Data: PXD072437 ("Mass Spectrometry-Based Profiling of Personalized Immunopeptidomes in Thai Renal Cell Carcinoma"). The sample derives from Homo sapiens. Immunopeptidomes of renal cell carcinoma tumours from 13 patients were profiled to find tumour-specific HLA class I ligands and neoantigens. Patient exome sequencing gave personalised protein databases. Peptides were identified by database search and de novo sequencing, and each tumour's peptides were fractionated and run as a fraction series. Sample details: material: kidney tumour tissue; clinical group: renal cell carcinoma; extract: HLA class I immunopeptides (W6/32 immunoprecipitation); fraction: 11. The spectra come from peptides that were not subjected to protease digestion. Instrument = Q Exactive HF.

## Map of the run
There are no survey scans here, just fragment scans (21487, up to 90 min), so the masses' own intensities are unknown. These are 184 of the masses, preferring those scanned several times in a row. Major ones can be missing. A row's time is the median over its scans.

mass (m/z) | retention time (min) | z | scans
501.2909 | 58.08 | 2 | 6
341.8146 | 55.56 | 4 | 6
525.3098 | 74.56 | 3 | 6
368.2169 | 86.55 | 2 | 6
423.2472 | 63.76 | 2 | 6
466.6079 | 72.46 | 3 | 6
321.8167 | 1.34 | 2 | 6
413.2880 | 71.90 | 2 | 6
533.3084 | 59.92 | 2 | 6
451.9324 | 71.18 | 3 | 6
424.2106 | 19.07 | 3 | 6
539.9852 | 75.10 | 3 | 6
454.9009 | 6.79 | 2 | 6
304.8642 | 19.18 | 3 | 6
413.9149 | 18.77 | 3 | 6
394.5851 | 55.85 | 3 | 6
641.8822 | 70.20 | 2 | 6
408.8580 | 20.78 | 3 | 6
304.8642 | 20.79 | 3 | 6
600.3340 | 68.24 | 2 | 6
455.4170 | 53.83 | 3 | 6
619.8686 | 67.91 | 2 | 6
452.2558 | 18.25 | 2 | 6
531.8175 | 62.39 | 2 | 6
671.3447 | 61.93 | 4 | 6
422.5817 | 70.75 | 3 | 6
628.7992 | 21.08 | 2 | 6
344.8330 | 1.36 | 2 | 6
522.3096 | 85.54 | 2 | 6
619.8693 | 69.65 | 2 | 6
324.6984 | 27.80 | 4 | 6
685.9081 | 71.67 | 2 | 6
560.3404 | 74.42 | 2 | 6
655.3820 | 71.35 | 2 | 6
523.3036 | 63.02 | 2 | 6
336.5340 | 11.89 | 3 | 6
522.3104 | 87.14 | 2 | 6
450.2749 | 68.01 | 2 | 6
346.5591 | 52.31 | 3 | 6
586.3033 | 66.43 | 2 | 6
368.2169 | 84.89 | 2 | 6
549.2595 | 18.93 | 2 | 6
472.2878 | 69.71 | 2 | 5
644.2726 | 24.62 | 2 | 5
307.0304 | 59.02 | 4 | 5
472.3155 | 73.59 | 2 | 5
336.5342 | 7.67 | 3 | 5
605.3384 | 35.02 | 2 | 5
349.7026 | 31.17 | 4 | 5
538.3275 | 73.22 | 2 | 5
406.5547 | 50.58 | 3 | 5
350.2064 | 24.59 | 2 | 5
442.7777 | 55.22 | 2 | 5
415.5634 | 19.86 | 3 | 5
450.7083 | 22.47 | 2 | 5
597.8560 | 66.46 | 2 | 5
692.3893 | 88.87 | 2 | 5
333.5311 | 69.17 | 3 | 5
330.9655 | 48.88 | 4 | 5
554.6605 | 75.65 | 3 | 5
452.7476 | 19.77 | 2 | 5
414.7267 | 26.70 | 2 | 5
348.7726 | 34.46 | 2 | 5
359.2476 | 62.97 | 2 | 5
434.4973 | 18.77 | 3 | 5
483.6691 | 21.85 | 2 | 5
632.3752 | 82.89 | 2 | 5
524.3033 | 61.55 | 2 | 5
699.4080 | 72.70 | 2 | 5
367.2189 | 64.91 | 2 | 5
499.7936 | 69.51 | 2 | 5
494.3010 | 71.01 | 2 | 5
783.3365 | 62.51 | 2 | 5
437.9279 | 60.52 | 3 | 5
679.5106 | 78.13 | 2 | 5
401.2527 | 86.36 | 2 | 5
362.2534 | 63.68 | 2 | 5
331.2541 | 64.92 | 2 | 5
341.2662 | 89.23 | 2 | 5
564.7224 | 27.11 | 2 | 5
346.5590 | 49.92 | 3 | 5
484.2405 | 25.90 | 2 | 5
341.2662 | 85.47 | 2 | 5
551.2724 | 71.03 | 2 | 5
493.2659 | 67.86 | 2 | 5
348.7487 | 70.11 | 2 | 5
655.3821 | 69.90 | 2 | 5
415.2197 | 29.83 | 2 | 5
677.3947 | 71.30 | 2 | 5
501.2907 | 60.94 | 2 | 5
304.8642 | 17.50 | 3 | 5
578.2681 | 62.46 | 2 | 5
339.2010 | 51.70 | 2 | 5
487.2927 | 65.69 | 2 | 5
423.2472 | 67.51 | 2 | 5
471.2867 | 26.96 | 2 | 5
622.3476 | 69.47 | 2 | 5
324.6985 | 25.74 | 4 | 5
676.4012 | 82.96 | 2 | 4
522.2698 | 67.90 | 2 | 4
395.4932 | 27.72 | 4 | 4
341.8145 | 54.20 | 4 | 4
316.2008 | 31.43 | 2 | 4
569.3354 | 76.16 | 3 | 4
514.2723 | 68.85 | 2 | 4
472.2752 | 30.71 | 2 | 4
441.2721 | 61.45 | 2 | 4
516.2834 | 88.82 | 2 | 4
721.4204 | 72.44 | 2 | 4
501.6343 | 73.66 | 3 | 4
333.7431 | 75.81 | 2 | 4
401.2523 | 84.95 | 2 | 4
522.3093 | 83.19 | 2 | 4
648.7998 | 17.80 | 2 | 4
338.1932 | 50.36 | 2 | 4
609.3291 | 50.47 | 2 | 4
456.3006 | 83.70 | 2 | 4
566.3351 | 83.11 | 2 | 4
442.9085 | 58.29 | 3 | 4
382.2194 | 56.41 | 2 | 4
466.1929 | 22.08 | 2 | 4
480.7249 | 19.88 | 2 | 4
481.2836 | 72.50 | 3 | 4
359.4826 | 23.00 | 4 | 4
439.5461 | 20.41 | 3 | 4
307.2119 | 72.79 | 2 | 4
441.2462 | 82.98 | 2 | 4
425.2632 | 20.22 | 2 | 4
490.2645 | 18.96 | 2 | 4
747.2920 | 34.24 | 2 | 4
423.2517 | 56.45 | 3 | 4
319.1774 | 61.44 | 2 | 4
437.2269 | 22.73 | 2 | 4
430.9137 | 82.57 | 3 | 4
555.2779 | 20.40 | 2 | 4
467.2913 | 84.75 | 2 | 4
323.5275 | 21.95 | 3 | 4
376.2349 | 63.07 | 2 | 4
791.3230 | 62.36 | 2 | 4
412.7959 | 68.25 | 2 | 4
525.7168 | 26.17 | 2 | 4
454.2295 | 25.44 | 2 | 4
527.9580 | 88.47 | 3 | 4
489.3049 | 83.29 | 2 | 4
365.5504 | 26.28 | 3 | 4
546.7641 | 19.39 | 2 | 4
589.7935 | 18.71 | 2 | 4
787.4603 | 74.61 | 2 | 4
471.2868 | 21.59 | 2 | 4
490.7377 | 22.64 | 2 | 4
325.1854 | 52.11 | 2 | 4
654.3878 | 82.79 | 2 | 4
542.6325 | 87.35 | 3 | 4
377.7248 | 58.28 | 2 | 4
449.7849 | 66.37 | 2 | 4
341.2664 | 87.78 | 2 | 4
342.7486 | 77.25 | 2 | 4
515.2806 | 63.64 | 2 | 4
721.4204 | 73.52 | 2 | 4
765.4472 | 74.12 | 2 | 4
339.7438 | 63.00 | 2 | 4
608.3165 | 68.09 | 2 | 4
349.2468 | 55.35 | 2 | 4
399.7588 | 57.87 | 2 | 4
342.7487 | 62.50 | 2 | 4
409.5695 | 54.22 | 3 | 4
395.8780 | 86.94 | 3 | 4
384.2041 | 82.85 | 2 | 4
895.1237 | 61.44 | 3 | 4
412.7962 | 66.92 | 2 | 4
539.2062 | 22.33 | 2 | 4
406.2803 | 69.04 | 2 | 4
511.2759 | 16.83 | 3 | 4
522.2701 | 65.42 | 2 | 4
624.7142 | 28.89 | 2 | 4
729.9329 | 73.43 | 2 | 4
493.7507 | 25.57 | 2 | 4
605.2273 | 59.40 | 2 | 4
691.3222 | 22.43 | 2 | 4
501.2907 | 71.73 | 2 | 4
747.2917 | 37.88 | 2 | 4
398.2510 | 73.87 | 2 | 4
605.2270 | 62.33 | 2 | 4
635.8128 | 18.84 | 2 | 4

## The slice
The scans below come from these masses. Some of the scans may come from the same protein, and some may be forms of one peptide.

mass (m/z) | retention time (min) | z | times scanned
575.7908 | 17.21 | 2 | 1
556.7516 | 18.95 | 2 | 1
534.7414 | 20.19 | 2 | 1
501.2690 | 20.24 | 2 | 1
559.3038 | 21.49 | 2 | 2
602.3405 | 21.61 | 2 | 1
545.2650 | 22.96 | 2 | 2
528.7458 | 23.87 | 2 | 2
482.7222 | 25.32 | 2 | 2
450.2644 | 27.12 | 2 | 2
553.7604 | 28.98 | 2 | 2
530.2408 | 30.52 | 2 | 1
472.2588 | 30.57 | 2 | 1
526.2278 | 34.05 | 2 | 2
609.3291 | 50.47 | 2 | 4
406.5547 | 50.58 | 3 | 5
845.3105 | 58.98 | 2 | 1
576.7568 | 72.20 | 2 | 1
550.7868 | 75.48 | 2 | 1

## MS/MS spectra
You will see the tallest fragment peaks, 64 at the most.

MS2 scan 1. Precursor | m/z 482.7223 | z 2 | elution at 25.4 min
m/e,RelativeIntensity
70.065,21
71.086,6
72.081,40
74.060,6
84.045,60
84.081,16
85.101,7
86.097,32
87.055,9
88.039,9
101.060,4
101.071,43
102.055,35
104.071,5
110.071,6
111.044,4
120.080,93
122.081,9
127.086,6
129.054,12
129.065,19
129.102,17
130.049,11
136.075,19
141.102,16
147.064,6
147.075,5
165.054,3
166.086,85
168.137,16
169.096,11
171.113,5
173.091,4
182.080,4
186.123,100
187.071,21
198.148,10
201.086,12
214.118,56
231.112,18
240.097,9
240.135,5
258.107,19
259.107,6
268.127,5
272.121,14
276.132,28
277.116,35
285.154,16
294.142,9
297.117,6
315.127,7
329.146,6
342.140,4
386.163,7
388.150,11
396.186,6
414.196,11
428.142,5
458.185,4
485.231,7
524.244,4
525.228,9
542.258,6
Top hit: NVAEAGEQF, 95%
Peak assignments: 72.08 -> imm V | 84.05 -> imm E-H2O | 87.06 -> a1 | 101.07 -> imm Q | 102.06 -> imm E | 120.08 -> imm F | 129.07 -> AG internal | 166.09 -> y1 | 171.11 -> VA internal | 173.09 -> AE-CO internal | 186.12 -> a2 | 187.07 -> GE internal | 201.09 -> AE internal | 214.12 -> b2 | 240.10 -> EQ-H2O internal | 258.11 -> EQ internal | 259.11 -> EQ internal M+1 | 268.13 -> b3-NH3 | 272.12 -> AEA internal | 276.13 -> y2-H2O | 277.12 -> y2-NH3 | 285.15 -> b3 | 294.14 -> y2 | 297.12 -> GEQ-H2O internal | 315.13 -> GEQ internal | 329.15 -> AEAG internal | 386.16 -> AGEQ internal | 396.19 -> b4-H2O | 414.20 -> b4 | 485.23 -> b5 | 524.24 -> b6-H2O | 525.23 -> b6-NH3 | 542.26 -> b6

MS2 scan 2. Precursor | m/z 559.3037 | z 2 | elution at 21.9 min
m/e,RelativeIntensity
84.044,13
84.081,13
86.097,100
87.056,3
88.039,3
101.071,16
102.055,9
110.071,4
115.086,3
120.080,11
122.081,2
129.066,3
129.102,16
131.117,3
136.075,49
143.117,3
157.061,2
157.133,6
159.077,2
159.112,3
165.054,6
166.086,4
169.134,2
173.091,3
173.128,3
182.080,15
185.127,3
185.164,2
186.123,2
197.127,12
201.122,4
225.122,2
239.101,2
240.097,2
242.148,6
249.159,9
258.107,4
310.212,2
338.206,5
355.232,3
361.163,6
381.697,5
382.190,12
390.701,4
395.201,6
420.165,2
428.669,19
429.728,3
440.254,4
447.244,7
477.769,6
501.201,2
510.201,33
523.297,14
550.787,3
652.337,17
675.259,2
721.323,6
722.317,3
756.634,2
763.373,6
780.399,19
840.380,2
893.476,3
Top hit: [Gln->pyro-Glu]-QIIQEKRGY, 99%
Peak assignments: 84.04 -> a1 | 84.08 -> imm K-NH3 | 86.10 -> imm L/I | 101.07 -> imm Q | 102.06 -> imm E | 136.08 -> imm Y | 182.08 -> y1 | 197.13 -> a2 | 225.12 -> b2 | 239.10 -> y2 | 240.10 -> QE-H2O internal | 242.15 -> IQ internal | 258.11 -> QE internal | 310.21 -> a3 | 338.21 -> b3 | 355.23 -> IIQ internal | 381.70 -> y6-H2O(2+) | 382.19 -> y6-NH3(2+) | 390.70 -> y6(2+) | 395.20 -> y3 | 440.25 -> b7(2+) | 447.24 -> y7(2+) | 523.30 -> y4 | 550.79 -> prec-NH3(2+) | 652.34 -> y5 | 763.37 -> y6-NH3 | 780.40 -> y6 | 893.48 -> y7

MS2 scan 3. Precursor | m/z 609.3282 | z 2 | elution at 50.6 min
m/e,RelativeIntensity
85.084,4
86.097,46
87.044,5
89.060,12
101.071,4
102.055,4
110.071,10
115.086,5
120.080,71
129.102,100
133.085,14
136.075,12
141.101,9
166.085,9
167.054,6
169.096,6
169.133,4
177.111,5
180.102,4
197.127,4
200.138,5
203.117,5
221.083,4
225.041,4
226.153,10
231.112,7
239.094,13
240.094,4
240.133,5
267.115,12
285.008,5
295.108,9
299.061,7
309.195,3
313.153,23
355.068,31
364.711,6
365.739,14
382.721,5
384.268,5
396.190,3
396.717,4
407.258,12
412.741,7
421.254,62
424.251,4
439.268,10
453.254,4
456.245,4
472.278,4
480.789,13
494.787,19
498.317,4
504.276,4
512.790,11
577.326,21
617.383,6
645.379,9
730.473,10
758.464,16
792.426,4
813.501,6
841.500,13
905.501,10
Top hit: RVKNFLM[Oxidation]FF, 99%
Peak assignments: 86.10 -> imm L/I | 120.08 -> imm F | 166.09 -> y1 | 313.15 -> y2 | 384.27 -> b3 | 396.19 -> y3-CH4SO | 453.25 -> b7(2+) | 498.32 -> b4 | 577.33 -> prec-CH4SO(2+) | 617.38 -> a5 | 645.38 -> b5 | 730.47 -> a6 | 758.46 -> b6 | 841.50 -> b7-CH4SO | 905.50 -> b7

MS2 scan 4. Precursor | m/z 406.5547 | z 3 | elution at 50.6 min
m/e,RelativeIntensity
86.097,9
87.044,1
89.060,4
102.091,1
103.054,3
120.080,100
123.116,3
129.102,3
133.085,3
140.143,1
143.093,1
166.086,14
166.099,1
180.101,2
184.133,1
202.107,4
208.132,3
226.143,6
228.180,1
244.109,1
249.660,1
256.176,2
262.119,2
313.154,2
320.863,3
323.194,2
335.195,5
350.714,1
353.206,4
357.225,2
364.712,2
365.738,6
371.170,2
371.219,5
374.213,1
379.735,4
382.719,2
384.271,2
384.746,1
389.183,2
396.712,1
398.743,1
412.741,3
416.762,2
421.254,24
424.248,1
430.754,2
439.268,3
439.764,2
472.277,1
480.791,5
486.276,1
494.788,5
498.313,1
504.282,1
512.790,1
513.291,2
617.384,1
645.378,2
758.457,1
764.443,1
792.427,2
Same neutral mass as scan 3, at another charge and at about the same time. Shared peaks include scan 3's b3, b4, b5, b6, y1 and y2.
Top hit: RVKNFLM[Oxidation]FF, 99%
Peak assignments: 86.10 -> imm L/I | 120.08 -> b2-NH3(2+) | 166.09 -> y1 | 228.18 -> a2 | 249.66 -> b4(2+) | 256.18 -> b2 | 262.12 -> NF internal | 313.15 -> y2 | 323.19 -> b5(2+) | 371.22 -> b6-NH3(2+) | 379.74 -> b6(2+) | 384.27 -> b3 | 498.31 -> b4 | 617.38 -> a5 | 645.38 -> b5 | 758.46 -> b6

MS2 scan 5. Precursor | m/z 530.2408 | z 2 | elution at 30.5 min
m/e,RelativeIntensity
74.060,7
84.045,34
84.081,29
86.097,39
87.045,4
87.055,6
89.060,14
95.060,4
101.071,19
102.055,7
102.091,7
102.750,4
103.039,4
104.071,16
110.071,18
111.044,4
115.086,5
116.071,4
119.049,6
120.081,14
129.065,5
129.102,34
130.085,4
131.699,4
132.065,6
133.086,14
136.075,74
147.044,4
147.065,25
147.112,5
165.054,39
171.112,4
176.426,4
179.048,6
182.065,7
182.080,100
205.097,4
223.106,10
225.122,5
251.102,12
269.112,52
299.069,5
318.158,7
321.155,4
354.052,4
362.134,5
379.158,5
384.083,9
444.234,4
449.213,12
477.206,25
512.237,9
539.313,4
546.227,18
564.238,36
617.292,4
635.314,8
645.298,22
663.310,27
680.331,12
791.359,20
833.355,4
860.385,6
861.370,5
Top hit: [Gln->pyro-Glu]-QLDHSVQSY, 99%
Peak assignments: 84.05 -> a1 | 86.10 -> imm L/I | 101.07 -> imm Q | 110.07 -> imm H | 136.08 -> imm Y | 182.08 -> y1 | 225.12 -> b2 | 251.10 -> y2-H2O | 269.11 -> y2 | 379.16 -> y3-H2O | 449.21 -> a4 | 477.21 -> b4 | 546.23 -> b5-H2O | 564.24 -> b5 | 635.31 -> a6 | 645.30 -> b6-H2O | 663.31 -> b6 | 791.36 -> b7 | 860.39 -> b8-H2O | 861.37 -> b8-NH3

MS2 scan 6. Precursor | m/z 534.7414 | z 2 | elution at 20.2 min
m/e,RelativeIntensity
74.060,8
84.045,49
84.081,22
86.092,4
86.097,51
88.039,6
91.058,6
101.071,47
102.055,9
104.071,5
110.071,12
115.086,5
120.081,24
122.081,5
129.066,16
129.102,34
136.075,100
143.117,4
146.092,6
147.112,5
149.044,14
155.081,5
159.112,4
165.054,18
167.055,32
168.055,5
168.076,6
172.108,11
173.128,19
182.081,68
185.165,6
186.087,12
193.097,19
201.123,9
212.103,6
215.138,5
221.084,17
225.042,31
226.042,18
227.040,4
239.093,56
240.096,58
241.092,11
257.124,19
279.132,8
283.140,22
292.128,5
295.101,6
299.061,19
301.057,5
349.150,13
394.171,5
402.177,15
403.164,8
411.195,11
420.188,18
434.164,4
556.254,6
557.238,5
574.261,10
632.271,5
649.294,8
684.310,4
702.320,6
Top hit: QQYPGQQGY, 99%
Peak assignments: 84.05 -> imm Q-NH3 | 101.07 -> a1 | 136.08 -> imm Y | 155.08 -> PG internal | 182.08 -> y1 | 186.09 -> GQ internal | 240.10 -> b2-NH3 | 257.12 -> b2 | 283.14 -> PGQ internal | 292.13 -> QY internal | 349.15 -> y3-H2O | 402.18 -> b3-H2O | 403.16 -> b3-NH3 | 411.20 -> PGQQ internal | 420.19 -> b3 | 556.25 -> b5-H2O | 557.24 -> b5-NH3 | 574.26 -> b5 | 632.27 -> y6-NH3 | 649.29 -> y6 | 684.31 -> b6-H2O | 702.32 -> b6

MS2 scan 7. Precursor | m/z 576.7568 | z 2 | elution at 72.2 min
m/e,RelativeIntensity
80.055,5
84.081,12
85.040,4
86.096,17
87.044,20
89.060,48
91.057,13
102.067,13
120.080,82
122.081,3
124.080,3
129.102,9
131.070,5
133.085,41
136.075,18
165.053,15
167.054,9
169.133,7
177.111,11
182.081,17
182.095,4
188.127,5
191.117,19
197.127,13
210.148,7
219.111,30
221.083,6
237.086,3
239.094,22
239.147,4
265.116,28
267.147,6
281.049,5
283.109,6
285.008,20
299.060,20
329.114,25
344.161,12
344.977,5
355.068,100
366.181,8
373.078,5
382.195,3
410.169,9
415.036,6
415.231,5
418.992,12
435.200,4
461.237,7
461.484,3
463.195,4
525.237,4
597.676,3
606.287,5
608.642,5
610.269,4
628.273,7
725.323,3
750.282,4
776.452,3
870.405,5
Top hit: FAFFDPVM[Oxidation]Y, 99%
Peak assignments: 120.08 -> imm F | 136.08 -> imm Y | 182.08 -> y1 | 191.12 -> a2 | 219.11 -> b2 | 265.12 -> y2-CH4SO | 329.11 -> y2 | 344.16 -> PVM[Oxidation] internal | 366.18 -> b3 | 410.17 -> y3-H2O | 461.24 -> y4-CH4SO | 525.24 -> y4 | 610.27 -> b5-H2O | 628.27 -> b5 | 725.32 -> b6 | 870.41 -> y7-CH4SO

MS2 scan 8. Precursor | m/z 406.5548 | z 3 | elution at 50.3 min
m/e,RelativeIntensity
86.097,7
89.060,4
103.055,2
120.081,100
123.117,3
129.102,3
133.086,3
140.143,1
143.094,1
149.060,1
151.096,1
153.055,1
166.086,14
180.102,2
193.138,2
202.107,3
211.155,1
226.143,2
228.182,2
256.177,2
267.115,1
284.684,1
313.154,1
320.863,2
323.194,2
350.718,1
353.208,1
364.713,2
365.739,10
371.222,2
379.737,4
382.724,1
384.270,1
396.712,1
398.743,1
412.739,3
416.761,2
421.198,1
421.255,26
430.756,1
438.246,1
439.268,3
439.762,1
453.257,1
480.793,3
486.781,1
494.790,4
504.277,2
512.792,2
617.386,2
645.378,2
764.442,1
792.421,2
The same precursor as scan 4 and at about the same time. Shared peaks include scan 4's b2, b3, b5, b5(2+), b6(2+), y1 and y2.
Top hit: RVKNFLM[Oxidation]FF, 99%
Peak assignments: 86.10 -> imm L/I | 120.08 -> b2-NH3(2+) | 166.09 -> y1 | 228.18 -> a2 | 256.18 -> b2 | 313.15 -> y2 | 323.19 -> b5(2+) | 371.22 -> b6-NH3(2+) | 379.74 -> b6(2+) | 384.27 -> b3 | 453.26 -> b7(2+) | 617.39 -> a5 | 645.38 -> b5

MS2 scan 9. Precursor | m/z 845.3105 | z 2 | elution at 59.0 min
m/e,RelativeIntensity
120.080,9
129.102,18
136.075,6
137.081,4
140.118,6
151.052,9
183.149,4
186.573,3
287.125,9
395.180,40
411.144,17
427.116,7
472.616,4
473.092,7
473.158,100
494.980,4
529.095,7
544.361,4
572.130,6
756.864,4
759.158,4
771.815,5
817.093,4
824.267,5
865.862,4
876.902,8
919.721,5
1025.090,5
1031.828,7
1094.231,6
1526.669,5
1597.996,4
Top hit: none found

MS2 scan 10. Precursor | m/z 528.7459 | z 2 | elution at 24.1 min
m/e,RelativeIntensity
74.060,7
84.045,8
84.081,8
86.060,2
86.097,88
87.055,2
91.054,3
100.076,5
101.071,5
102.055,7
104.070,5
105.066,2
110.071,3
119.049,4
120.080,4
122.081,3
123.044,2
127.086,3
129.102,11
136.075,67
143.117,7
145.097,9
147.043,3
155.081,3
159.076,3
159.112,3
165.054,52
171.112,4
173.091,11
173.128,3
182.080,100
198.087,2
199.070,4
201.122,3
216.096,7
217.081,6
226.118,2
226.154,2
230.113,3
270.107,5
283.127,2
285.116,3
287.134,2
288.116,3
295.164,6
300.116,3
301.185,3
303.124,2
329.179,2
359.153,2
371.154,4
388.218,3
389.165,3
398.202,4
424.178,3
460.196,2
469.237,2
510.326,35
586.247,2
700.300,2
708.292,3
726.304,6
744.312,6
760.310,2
Top hit: ATDTASGTGLY, 99%
Peak assignments: 74.06 -> imm T | 86.10 -> imm L/I | 136.08 -> imm Y | 143.12 -> GL-CO internal | 145.10 -> a2 | 155.08 -> b2-H2O | 159.08 -> AS internal | 171.11 -> GL internal | 173.09 -> b2 | 182.08 -> y1 | 198.09 -> ASG-H2O internal | 199.07 -> TD-H2O internal | 216.10 -> ASG internal | 217.08 -> TD internal | 270.11 -> b3-H2O | 288.12 -> b3 | 295.16 -> y2 | 303.12 -> SGTG internal | 329.18 -> GTGL internal | 371.15 -> b4-H2O | 389.17 -> b4 | 460.20 -> b5 | 586.25 -> b7-H2O | 744.31 -> b9-H2O

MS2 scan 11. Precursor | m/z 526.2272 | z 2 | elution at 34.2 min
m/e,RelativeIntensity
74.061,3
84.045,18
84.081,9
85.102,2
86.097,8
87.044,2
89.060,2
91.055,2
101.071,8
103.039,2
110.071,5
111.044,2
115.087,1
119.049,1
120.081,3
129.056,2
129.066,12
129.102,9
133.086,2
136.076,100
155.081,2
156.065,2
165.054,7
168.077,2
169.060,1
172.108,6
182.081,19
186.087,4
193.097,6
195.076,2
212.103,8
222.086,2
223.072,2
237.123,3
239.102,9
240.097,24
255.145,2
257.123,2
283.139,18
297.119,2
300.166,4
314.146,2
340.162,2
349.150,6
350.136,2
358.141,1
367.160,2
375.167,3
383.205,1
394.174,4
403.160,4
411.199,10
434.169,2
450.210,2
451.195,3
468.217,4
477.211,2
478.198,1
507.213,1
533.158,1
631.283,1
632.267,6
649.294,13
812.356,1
Compared with scan 6, this peptide measures about 17.03 Da lighter. Recurring here: scan 6's y1 and y6. Shifted by that mass: that scan's b2 to 240.10, b3 to 403.16.
Top hit: [Gln->pyro-Glu]-QQYPGQQGY, 99%
Peak assignments: 84.05 -> a1 | 101.07 -> imm Q | 136.08 -> imm Y | 155.08 -> PG internal | 182.08 -> y1 | 186.09 -> GQ internal | 212.10 -> a2 | 222.09 -> b2-H2O | 223.07 -> b2-NH3 | 239.10 -> y2 | 240.10 -> b2 | 257.12 -> QQ internal | 283.14 -> PGQ internal | 314.15 -> GQQ internal | 349.15 -> y3-H2O | 350.14 -> y3-NH3 | 367.16 -> y3 | 375.17 -> a3 | 403.16 -> b3 | 411.20 -> PGQQ internal | 468.22 -> PGQQG internal | 477.21 -> y4-H2O | 632.27 -> y6-NH3 | 649.29 -> y6 | 812.36 -> y7

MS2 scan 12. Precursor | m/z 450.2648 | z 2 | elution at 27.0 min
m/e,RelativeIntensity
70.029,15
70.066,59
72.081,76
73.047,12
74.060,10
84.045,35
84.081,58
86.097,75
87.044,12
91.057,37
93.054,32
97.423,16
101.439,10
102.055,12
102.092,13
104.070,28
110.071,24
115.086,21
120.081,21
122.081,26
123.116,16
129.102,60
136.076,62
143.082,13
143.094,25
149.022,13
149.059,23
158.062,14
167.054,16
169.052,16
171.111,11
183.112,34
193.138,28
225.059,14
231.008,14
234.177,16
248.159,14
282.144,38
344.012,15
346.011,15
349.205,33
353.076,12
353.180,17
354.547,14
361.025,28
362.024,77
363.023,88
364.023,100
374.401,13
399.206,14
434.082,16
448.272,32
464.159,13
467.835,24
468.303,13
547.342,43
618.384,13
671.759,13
Top hit: [Gln->pyro-Glu]-QVAAVVTTK, 99%
Peak assignments: 72.08 -> imm V | 74.06 -> imm T | 84.05 -> a1 | 84.08 -> imm K-NH3 | 129.10 -> y1-H2O | 183.11 -> a2 | 248.16 -> y2 | 282.14 -> b3 | 349.21 -> y3 | 353.18 -> b4 | 448.27 -> y4 | 547.34 -> y5 | 618.38 -> y6

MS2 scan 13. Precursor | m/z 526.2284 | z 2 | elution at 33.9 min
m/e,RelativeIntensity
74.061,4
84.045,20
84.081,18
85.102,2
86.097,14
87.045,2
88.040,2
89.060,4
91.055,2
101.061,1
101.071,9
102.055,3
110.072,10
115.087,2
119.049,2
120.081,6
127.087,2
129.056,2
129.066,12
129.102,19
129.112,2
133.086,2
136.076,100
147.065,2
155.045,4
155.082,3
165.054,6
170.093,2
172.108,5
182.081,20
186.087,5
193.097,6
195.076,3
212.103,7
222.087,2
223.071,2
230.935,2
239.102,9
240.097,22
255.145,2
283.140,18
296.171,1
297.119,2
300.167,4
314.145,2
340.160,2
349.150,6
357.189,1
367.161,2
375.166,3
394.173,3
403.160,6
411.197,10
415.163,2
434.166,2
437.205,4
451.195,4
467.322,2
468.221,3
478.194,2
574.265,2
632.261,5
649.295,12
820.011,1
The same precursor as scan 11 and at about the same time. The peaks in common include that scan's b2, b3, y1, y2, y3 and y6.
Top hit: [Gln->pyro-Glu]-QQYPGQQGY, 99%
Peak assignments: 84.05 -> a1 | 101.07 -> imm Q | 127.09 -> PG-CO internal | 136.08 -> imm Y | 155.08 -> PG internal | 182.08 -> y1 | 186.09 -> GQ internal | 212.10 -> a2 | 222.09 -> b2-H2O | 223.07 -> b2-NH3 | 239.10 -> y2 | 240.10 -> b2 | 283.14 -> PGQ internal | 314.15 -> GQQ internal | 349.15 -> y3-H2O | 367.16 -> y3 | 375.17 -> a3 | 403.16 -> b3 | 411.20 -> PGQQ internal | 468.22 -> PGQQG internal | 478.19 -> y4-NH3 | 632.26 -> y6-NH3 | 649.30 -> y6

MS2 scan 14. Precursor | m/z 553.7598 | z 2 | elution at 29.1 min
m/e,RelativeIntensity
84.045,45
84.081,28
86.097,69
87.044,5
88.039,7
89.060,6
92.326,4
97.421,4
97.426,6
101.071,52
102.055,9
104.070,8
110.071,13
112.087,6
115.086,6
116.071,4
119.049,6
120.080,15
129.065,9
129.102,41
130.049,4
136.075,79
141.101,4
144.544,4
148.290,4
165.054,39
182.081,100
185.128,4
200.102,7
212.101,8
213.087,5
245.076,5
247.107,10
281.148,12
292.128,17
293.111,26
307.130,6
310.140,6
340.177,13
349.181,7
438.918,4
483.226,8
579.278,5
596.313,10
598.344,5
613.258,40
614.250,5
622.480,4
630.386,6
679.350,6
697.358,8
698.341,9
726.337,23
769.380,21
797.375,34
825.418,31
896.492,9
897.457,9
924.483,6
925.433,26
Top hit: [Gln->pyro-Glu]-QTDERLAQY, 98%
Peak assignments: 84.05 -> a1 | 86.10 -> imm L/I | 88.04 -> imm D | 101.07 -> imm Q | 102.06 -> imm E | 112.09 -> imm R-NH3 | 136.08 -> imm Y | 182.08 -> y1 | 185.13 -> LA internal | 200.10 -> AQ internal | 213.09 -> b2 | 245.08 -> DE internal | 292.13 -> y2-H2O | 293.11 -> y2-NH3 | 307.13 -> b5(2+) | 310.14 -> y2 | 613.26 -> b5 | 698.34 -> a6 | 726.34 -> b6 | 769.38 -> a7 | 797.38 -> b7 | 925.43 -> b8

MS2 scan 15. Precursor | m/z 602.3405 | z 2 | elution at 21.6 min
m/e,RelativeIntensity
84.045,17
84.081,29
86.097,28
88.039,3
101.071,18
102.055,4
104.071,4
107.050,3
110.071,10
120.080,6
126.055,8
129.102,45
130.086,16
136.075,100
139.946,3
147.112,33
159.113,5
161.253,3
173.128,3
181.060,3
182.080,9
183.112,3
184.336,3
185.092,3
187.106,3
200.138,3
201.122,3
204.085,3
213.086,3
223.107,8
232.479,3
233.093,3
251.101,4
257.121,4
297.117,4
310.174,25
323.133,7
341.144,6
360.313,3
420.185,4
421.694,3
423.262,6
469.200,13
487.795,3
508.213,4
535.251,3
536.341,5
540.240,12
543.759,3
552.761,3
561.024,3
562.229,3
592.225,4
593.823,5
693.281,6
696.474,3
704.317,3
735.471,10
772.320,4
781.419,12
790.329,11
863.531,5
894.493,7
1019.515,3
Top hit: [Gln->pyro-Glu]-QTQQAKLIYK, 99%
Peak assignments: 84.05 -> a1 | 84.08 -> imm K-NH3 | 86.10 -> imm L/I | 101.07 -> imm Q | 129.10 -> y1-H2O | 130.09 -> y1-NH3 | 136.08 -> imm Y | 147.11 -> y1 | 185.09 -> a2 | 200.14 -> AK internal | 213.09 -> b2 | 257.12 -> QQ internal | 310.17 -> y2 | 323.13 -> b3-H2O | 341.14 -> b3 | 423.26 -> y3 | 469.20 -> b4 | 536.34 -> y4 | 540.24 -> b5 | 593.82 -> prec-NH3(2+) | 735.47 -> y6 | 781.42 -> b7 | 863.53 -> y7 | 894.49 -> b8

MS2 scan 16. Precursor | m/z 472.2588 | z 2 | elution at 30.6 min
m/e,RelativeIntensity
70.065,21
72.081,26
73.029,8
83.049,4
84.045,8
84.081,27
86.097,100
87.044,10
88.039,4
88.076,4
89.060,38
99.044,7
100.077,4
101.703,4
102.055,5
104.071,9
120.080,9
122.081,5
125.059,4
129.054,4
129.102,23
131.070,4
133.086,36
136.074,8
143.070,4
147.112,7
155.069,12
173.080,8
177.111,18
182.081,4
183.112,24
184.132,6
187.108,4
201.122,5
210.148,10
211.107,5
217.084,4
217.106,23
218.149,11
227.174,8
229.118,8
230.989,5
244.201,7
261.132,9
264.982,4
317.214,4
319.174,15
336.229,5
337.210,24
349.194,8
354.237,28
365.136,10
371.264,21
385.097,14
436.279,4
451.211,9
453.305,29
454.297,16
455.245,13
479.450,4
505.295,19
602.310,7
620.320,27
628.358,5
Top hit: [Gln->pyro-Glu]-QVLDTSVAK, 99%
Peak assignments: 72.08 -> imm V | 84.05 -> a1 | 84.08 -> imm K-NH3 | 86.10 -> imm L/I | 88.04 -> imm D | 129.10 -> y1-H2O | 147.11 -> y1 | 183.11 -> a2 | 201.12 -> y2-NH3 | 211.11 -> b2 | 218.15 -> y2 | 317.21 -> y3 | 505.30 -> y5 | 602.31 -> y6-H2O | 620.32 -> y6

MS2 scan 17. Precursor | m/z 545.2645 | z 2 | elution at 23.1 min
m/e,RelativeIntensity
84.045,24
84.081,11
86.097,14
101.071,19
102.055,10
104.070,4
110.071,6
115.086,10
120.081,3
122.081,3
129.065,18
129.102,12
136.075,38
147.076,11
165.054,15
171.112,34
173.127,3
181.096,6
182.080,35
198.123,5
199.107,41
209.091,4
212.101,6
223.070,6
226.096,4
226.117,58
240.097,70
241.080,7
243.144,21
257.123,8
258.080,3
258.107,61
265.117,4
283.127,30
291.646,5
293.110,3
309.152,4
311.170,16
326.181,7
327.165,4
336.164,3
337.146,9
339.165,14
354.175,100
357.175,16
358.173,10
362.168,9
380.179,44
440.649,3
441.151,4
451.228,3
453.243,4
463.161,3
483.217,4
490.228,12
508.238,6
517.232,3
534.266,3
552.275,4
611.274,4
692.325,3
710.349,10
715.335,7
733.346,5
Top hit: EQVPQQPTY, 99%
Peak assignments: 84.05 -> imm E-H2O | 101.07 -> imm Q | 102.06 -> a1 | 136.08 -> imm Y | 171.11 -> PT-CO internal | 181.10 -> PT-H2O internal | 182.08 -> y1 | 198.12 -> PQ-CO internal | 199.11 -> PT internal | 226.12 -> PQ internal | 240.10 -> b2-H2O | 241.08 -> b2-NH3 | 257.12 -> QQ internal | 258.11 -> b2 | 265.12 -> y2-H2O | 283.13 -> y2 | 309.15 -> QPT-H2O internal | 327.17 -> QPT internal | 339.17 -> b3-H2O | 354.18 -> PQQ internal | 357.18 -> b3 | 362.17 -> y3-H2O | 380.18 -> y3 | 451.23 -> PQQP internal | 453.24 -> QVPQ internal | 490.23 -> y4-H2O | 508.24 -> y4 | 552.28 -> PQQPT internal | 710.35 -> b6 | 715.34 -> y6-H2O | 733.35 -> y6

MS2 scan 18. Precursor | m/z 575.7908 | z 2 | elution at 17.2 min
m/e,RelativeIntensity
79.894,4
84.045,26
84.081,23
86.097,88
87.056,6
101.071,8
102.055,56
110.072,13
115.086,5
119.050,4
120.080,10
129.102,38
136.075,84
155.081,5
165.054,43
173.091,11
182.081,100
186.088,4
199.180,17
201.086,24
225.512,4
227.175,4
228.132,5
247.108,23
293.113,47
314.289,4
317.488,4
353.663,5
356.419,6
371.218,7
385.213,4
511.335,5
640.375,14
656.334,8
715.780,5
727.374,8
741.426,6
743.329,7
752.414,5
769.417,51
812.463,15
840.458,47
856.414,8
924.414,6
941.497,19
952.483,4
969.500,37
Top hit: ILRQEEAEY, 99%
Peak assignments: 84.05 -> imm E-H2O | 86.10 -> imm L/I | 101.07 -> imm Q | 102.06 -> imm E | 136.08 -> imm Y | 173.09 -> EA-CO internal | 182.08 -> y1 | 199.18 -> a2 | 201.09 -> EA internal | 227.18 -> b2 | 293.11 -> y2-H2O | 385.21 -> b6(2+) | 511.34 -> b4 | 640.38 -> b5 | 741.43 -> a6 | 769.42 -> b6 | 812.46 -> a7 | 840.46 -> b7 | 924.41 -> y7 | 941.50 -> a8 | 969.50 -> b8

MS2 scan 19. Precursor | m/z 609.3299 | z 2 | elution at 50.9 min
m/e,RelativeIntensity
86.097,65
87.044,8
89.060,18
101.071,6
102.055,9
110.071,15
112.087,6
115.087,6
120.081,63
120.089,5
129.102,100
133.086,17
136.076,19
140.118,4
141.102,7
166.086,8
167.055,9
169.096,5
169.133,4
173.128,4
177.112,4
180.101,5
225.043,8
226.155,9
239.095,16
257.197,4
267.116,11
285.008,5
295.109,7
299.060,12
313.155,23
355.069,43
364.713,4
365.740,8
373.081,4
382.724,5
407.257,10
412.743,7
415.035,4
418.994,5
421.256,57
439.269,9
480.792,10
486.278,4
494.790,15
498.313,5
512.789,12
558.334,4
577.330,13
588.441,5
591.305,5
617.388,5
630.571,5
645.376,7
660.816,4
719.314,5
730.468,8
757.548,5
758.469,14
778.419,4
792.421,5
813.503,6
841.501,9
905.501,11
The same neutral mass as scan 8, in a different charge state. Shared peaks include that scan's b5, y1 and y2.
Top hit: RVKNFLM[Oxidation]FF, 99%
Peak assignments: 86.10 -> imm L/I | 112.09 -> imm R-NH3 | 120.08 -> imm F | 166.09 -> y1 | 313.16 -> y2 | 498.31 -> b4 | 577.33 -> prec-CH4SO(2+) | 617.39 -> a5 | 645.38 -> b5 | 730.47 -> a6 | 758.47 -> b6 | 841.50 -> b7-CH4SO | 905.50 -> b7

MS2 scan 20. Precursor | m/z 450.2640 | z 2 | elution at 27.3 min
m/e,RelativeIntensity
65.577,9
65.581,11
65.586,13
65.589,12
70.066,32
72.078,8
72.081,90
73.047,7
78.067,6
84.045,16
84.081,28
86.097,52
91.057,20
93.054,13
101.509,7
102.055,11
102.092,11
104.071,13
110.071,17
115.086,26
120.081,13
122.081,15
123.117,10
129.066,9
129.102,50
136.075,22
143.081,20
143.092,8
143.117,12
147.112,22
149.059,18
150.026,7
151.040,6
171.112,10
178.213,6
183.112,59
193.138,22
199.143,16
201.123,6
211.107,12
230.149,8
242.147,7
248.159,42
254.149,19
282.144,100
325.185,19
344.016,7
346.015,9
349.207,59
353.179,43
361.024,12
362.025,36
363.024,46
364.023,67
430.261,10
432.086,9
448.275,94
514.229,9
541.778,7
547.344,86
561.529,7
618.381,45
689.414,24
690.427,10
The same precursor as scan 12 and at about the same time. Recurring here: that scan's b3, b4, y2, y3, y4, y5 and y6.
Top hit: [Gln->pyro-Glu]-QVAAVVTTK, 99%
Peak assignments: 72.08 -> imm V | 84.05 -> a1 | 84.08 -> imm K-NH3 | 115.09 -> AA-CO internal | 129.10 -> y1-H2O | 143.08 -> AA internal | 143.12 -> VA-CO internal | 147.11 -> y1 | 171.11 -> VA internal | 183.11 -> a2 | 199.14 -> VV internal | 201.12 -> VT internal | 211.11 -> b2 | 230.15 -> y2-H2O | 242.15 -> VAA internal | 248.16 -> y2 | 254.15 -> a3 | 282.14 -> b3 | 325.19 -> a4 | 349.21 -> y3 | 353.18 -> b4 | 430.26 -> y4-H2O | 448.28 -> y4 | 547.34 -> y5 | 618.38 -> y6 | 689.41 -> y7 | 690.43 -> y7 M+1

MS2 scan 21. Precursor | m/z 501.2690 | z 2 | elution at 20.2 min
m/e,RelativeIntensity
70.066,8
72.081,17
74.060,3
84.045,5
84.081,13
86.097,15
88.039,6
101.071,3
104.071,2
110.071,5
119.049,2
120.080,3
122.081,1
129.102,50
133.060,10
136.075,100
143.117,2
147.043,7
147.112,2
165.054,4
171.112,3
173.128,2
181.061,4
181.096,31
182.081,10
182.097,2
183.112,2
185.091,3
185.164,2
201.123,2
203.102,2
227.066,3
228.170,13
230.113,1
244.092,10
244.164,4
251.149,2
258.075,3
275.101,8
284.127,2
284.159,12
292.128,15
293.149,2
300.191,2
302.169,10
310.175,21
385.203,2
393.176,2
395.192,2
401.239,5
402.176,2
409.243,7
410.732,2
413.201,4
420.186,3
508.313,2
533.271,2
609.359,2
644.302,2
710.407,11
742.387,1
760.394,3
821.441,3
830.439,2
Top hit: YQTTVVKY, 99%
Peak assignments: 72.08 -> imm V | 74.06 -> imm T | 84.05 -> imm Q-NH3 | 84.08 -> imm K-NH3 | 101.07 -> imm Q | 136.08 -> imm Y | 173.13 -> TV-CO internal | 182.08 -> y1 | 183.11 -> TV-H2O internal | 185.09 -> TT-H2O internal | 201.12 -> TV internal | 203.10 -> TT internal | 228.17 -> VK internal | 230.11 -> QT internal | 275.10 -> b2-NH3 | 284.16 -> TTV-H2O internal | 292.13 -> b2 | 293.15 -> y2-NH3 | 300.19 -> TVV internal | 302.17 -> TTV internal | 310.18 -> y2 | 393.18 -> b3 | 401.24 -> TTVV internal | 409.24 -> y3 | 410.73 -> b7(2+) | 508.31 -> y4 | 609.36 -> y5 | 710.41 -> y6 | 821.44 -> y7-NH3

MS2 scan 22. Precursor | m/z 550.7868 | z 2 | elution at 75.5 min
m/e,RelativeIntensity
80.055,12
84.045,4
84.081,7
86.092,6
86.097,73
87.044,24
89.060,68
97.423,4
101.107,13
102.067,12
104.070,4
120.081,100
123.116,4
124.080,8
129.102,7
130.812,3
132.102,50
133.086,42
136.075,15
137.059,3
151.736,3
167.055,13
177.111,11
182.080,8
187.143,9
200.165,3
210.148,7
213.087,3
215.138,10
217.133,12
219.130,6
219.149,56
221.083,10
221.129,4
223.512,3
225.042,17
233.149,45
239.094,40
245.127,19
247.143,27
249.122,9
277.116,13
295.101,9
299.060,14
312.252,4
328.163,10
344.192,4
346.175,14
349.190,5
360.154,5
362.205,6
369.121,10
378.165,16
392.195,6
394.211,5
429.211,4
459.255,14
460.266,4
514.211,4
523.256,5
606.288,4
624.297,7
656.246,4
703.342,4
Top hit: FVFETPFTL, 99%
Peak assignments: 84.05 -> imm E-H2O | 86.10 -> imm L/I | 120.08 -> imm F | 132.10 -> y1 | 215.14 -> y2-H2O | 217.13 -> PF-CO internal | 219.15 -> a2 | 221.13 -> FT-CO internal | 233.15 -> y2 | 245.13 -> PF internal | 247.14 -> b2 | 249.12 -> FT internal | 277.12 -> FE internal | 328.16 -> TPF-H2O internal | 346.18 -> TPF internal | 360.15 -> FET-H2O internal | 362.21 -> y3-H2O | 378.17 -> FET internal | 394.21 -> b3 | 459.26 -> y4-H2O | 460.27 -> y4-H2O M+1 | 523.26 -> b4 | 606.29 -> b5-H2O | 624.30 -> b5 | 703.34 -> b6-H2O

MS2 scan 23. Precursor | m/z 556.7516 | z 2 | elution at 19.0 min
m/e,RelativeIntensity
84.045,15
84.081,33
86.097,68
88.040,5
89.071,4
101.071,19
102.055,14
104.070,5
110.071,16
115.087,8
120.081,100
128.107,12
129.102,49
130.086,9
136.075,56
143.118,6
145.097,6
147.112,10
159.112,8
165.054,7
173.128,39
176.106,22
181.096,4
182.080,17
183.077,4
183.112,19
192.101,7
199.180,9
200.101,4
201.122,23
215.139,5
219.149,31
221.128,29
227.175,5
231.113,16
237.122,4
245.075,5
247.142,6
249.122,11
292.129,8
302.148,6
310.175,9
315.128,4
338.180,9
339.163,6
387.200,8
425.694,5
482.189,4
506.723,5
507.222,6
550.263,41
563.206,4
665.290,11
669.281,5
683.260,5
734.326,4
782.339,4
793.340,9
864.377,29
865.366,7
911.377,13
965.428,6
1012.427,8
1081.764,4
Top hit: FTAQDPDRY, 99%
Peak assignments: 84.05 -> imm Q-NH3 | 88.04 -> imm D | 101.07 -> imm Q | 120.08 -> imm F | 136.08 -> imm Y | 182.08 -> y1 | 221.13 -> a2 | 231.11 -> b2-H2O | 249.12 -> b2 | 302.15 -> b3-H2O | 315.13 -> AQD internal | 338.18 -> y2 | 550.26 -> y4 | 665.29 -> y5 | 793.34 -> y6 | 864.38 -> y7 | 865.37 -> y7 M+1 | 965.43 -> y8

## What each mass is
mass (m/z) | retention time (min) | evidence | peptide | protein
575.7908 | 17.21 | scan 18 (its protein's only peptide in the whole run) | ILRQEEAEY | CRK (rests on one peptide)
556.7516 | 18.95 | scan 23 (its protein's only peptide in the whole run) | FTAQDPDRY | CDH2 (rests on one peptide)
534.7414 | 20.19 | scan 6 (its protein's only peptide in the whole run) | QQYPGQQGY | SS18 (rests on one peptide)
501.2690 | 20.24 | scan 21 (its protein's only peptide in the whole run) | YQTTVVKY | TLN2 (rests on one peptide)
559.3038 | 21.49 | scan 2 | [Gln->pyro-Glu]-QIIQEKRGY | IFITM1
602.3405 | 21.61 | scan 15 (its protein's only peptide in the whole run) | [Gln->pyro-Glu]-QTQQAKLIYK | ZNF687 (rests on one peptide)
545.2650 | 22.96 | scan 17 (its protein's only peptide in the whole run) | EQVPQQPTY | GRB2 (rests on one peptide)
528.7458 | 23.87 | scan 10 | ATDTASGTGLY | ZNF574
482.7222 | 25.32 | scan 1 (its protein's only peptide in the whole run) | NVAEAGEQF | F8A1 (rests on one peptide)
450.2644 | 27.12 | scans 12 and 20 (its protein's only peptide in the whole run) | [Gln->pyro-Glu]-QVAAVVTTK | SLC16A4 (rests on one peptide)
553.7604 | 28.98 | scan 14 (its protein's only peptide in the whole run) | [Gln->pyro-Glu]-QTDERLAQY | WDFY3 (rests on one peptide)
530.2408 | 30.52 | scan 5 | [Gln->pyro-Glu]-QLDHSVQSY | DOCK10
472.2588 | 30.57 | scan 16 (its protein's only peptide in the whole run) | [Gln->pyro-Glu]-QVLDTSVAK | RESF1 (rests on one peptide)
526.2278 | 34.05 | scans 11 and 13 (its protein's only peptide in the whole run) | [Gln->pyro-Glu]-QQYPGQQGY | SS18 (rests on one peptide)
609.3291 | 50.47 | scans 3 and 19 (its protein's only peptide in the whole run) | RVKNFLM[Oxidation]FF | UGT3A1 (or a close relative) (rests on one peptide)
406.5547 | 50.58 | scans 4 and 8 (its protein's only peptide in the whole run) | RVKNFLM[Oxidation]FF | UGT3A1 (or a close relative) (rests on one peptide)
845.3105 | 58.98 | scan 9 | unknown | -
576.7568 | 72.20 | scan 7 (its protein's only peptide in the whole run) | FAFFDPVM[Oxidation]Y | UBR5 (rests on one peptide)
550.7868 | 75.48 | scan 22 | FVFETPFTL | DOCK10

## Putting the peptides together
- Scans 5 and 22: 2 peptides of Dedicator of cytokinesis protein 10 (DOCK10, Q96BY6). These scans cover residues 940-948 and 1977-1985 of its 2186 residues.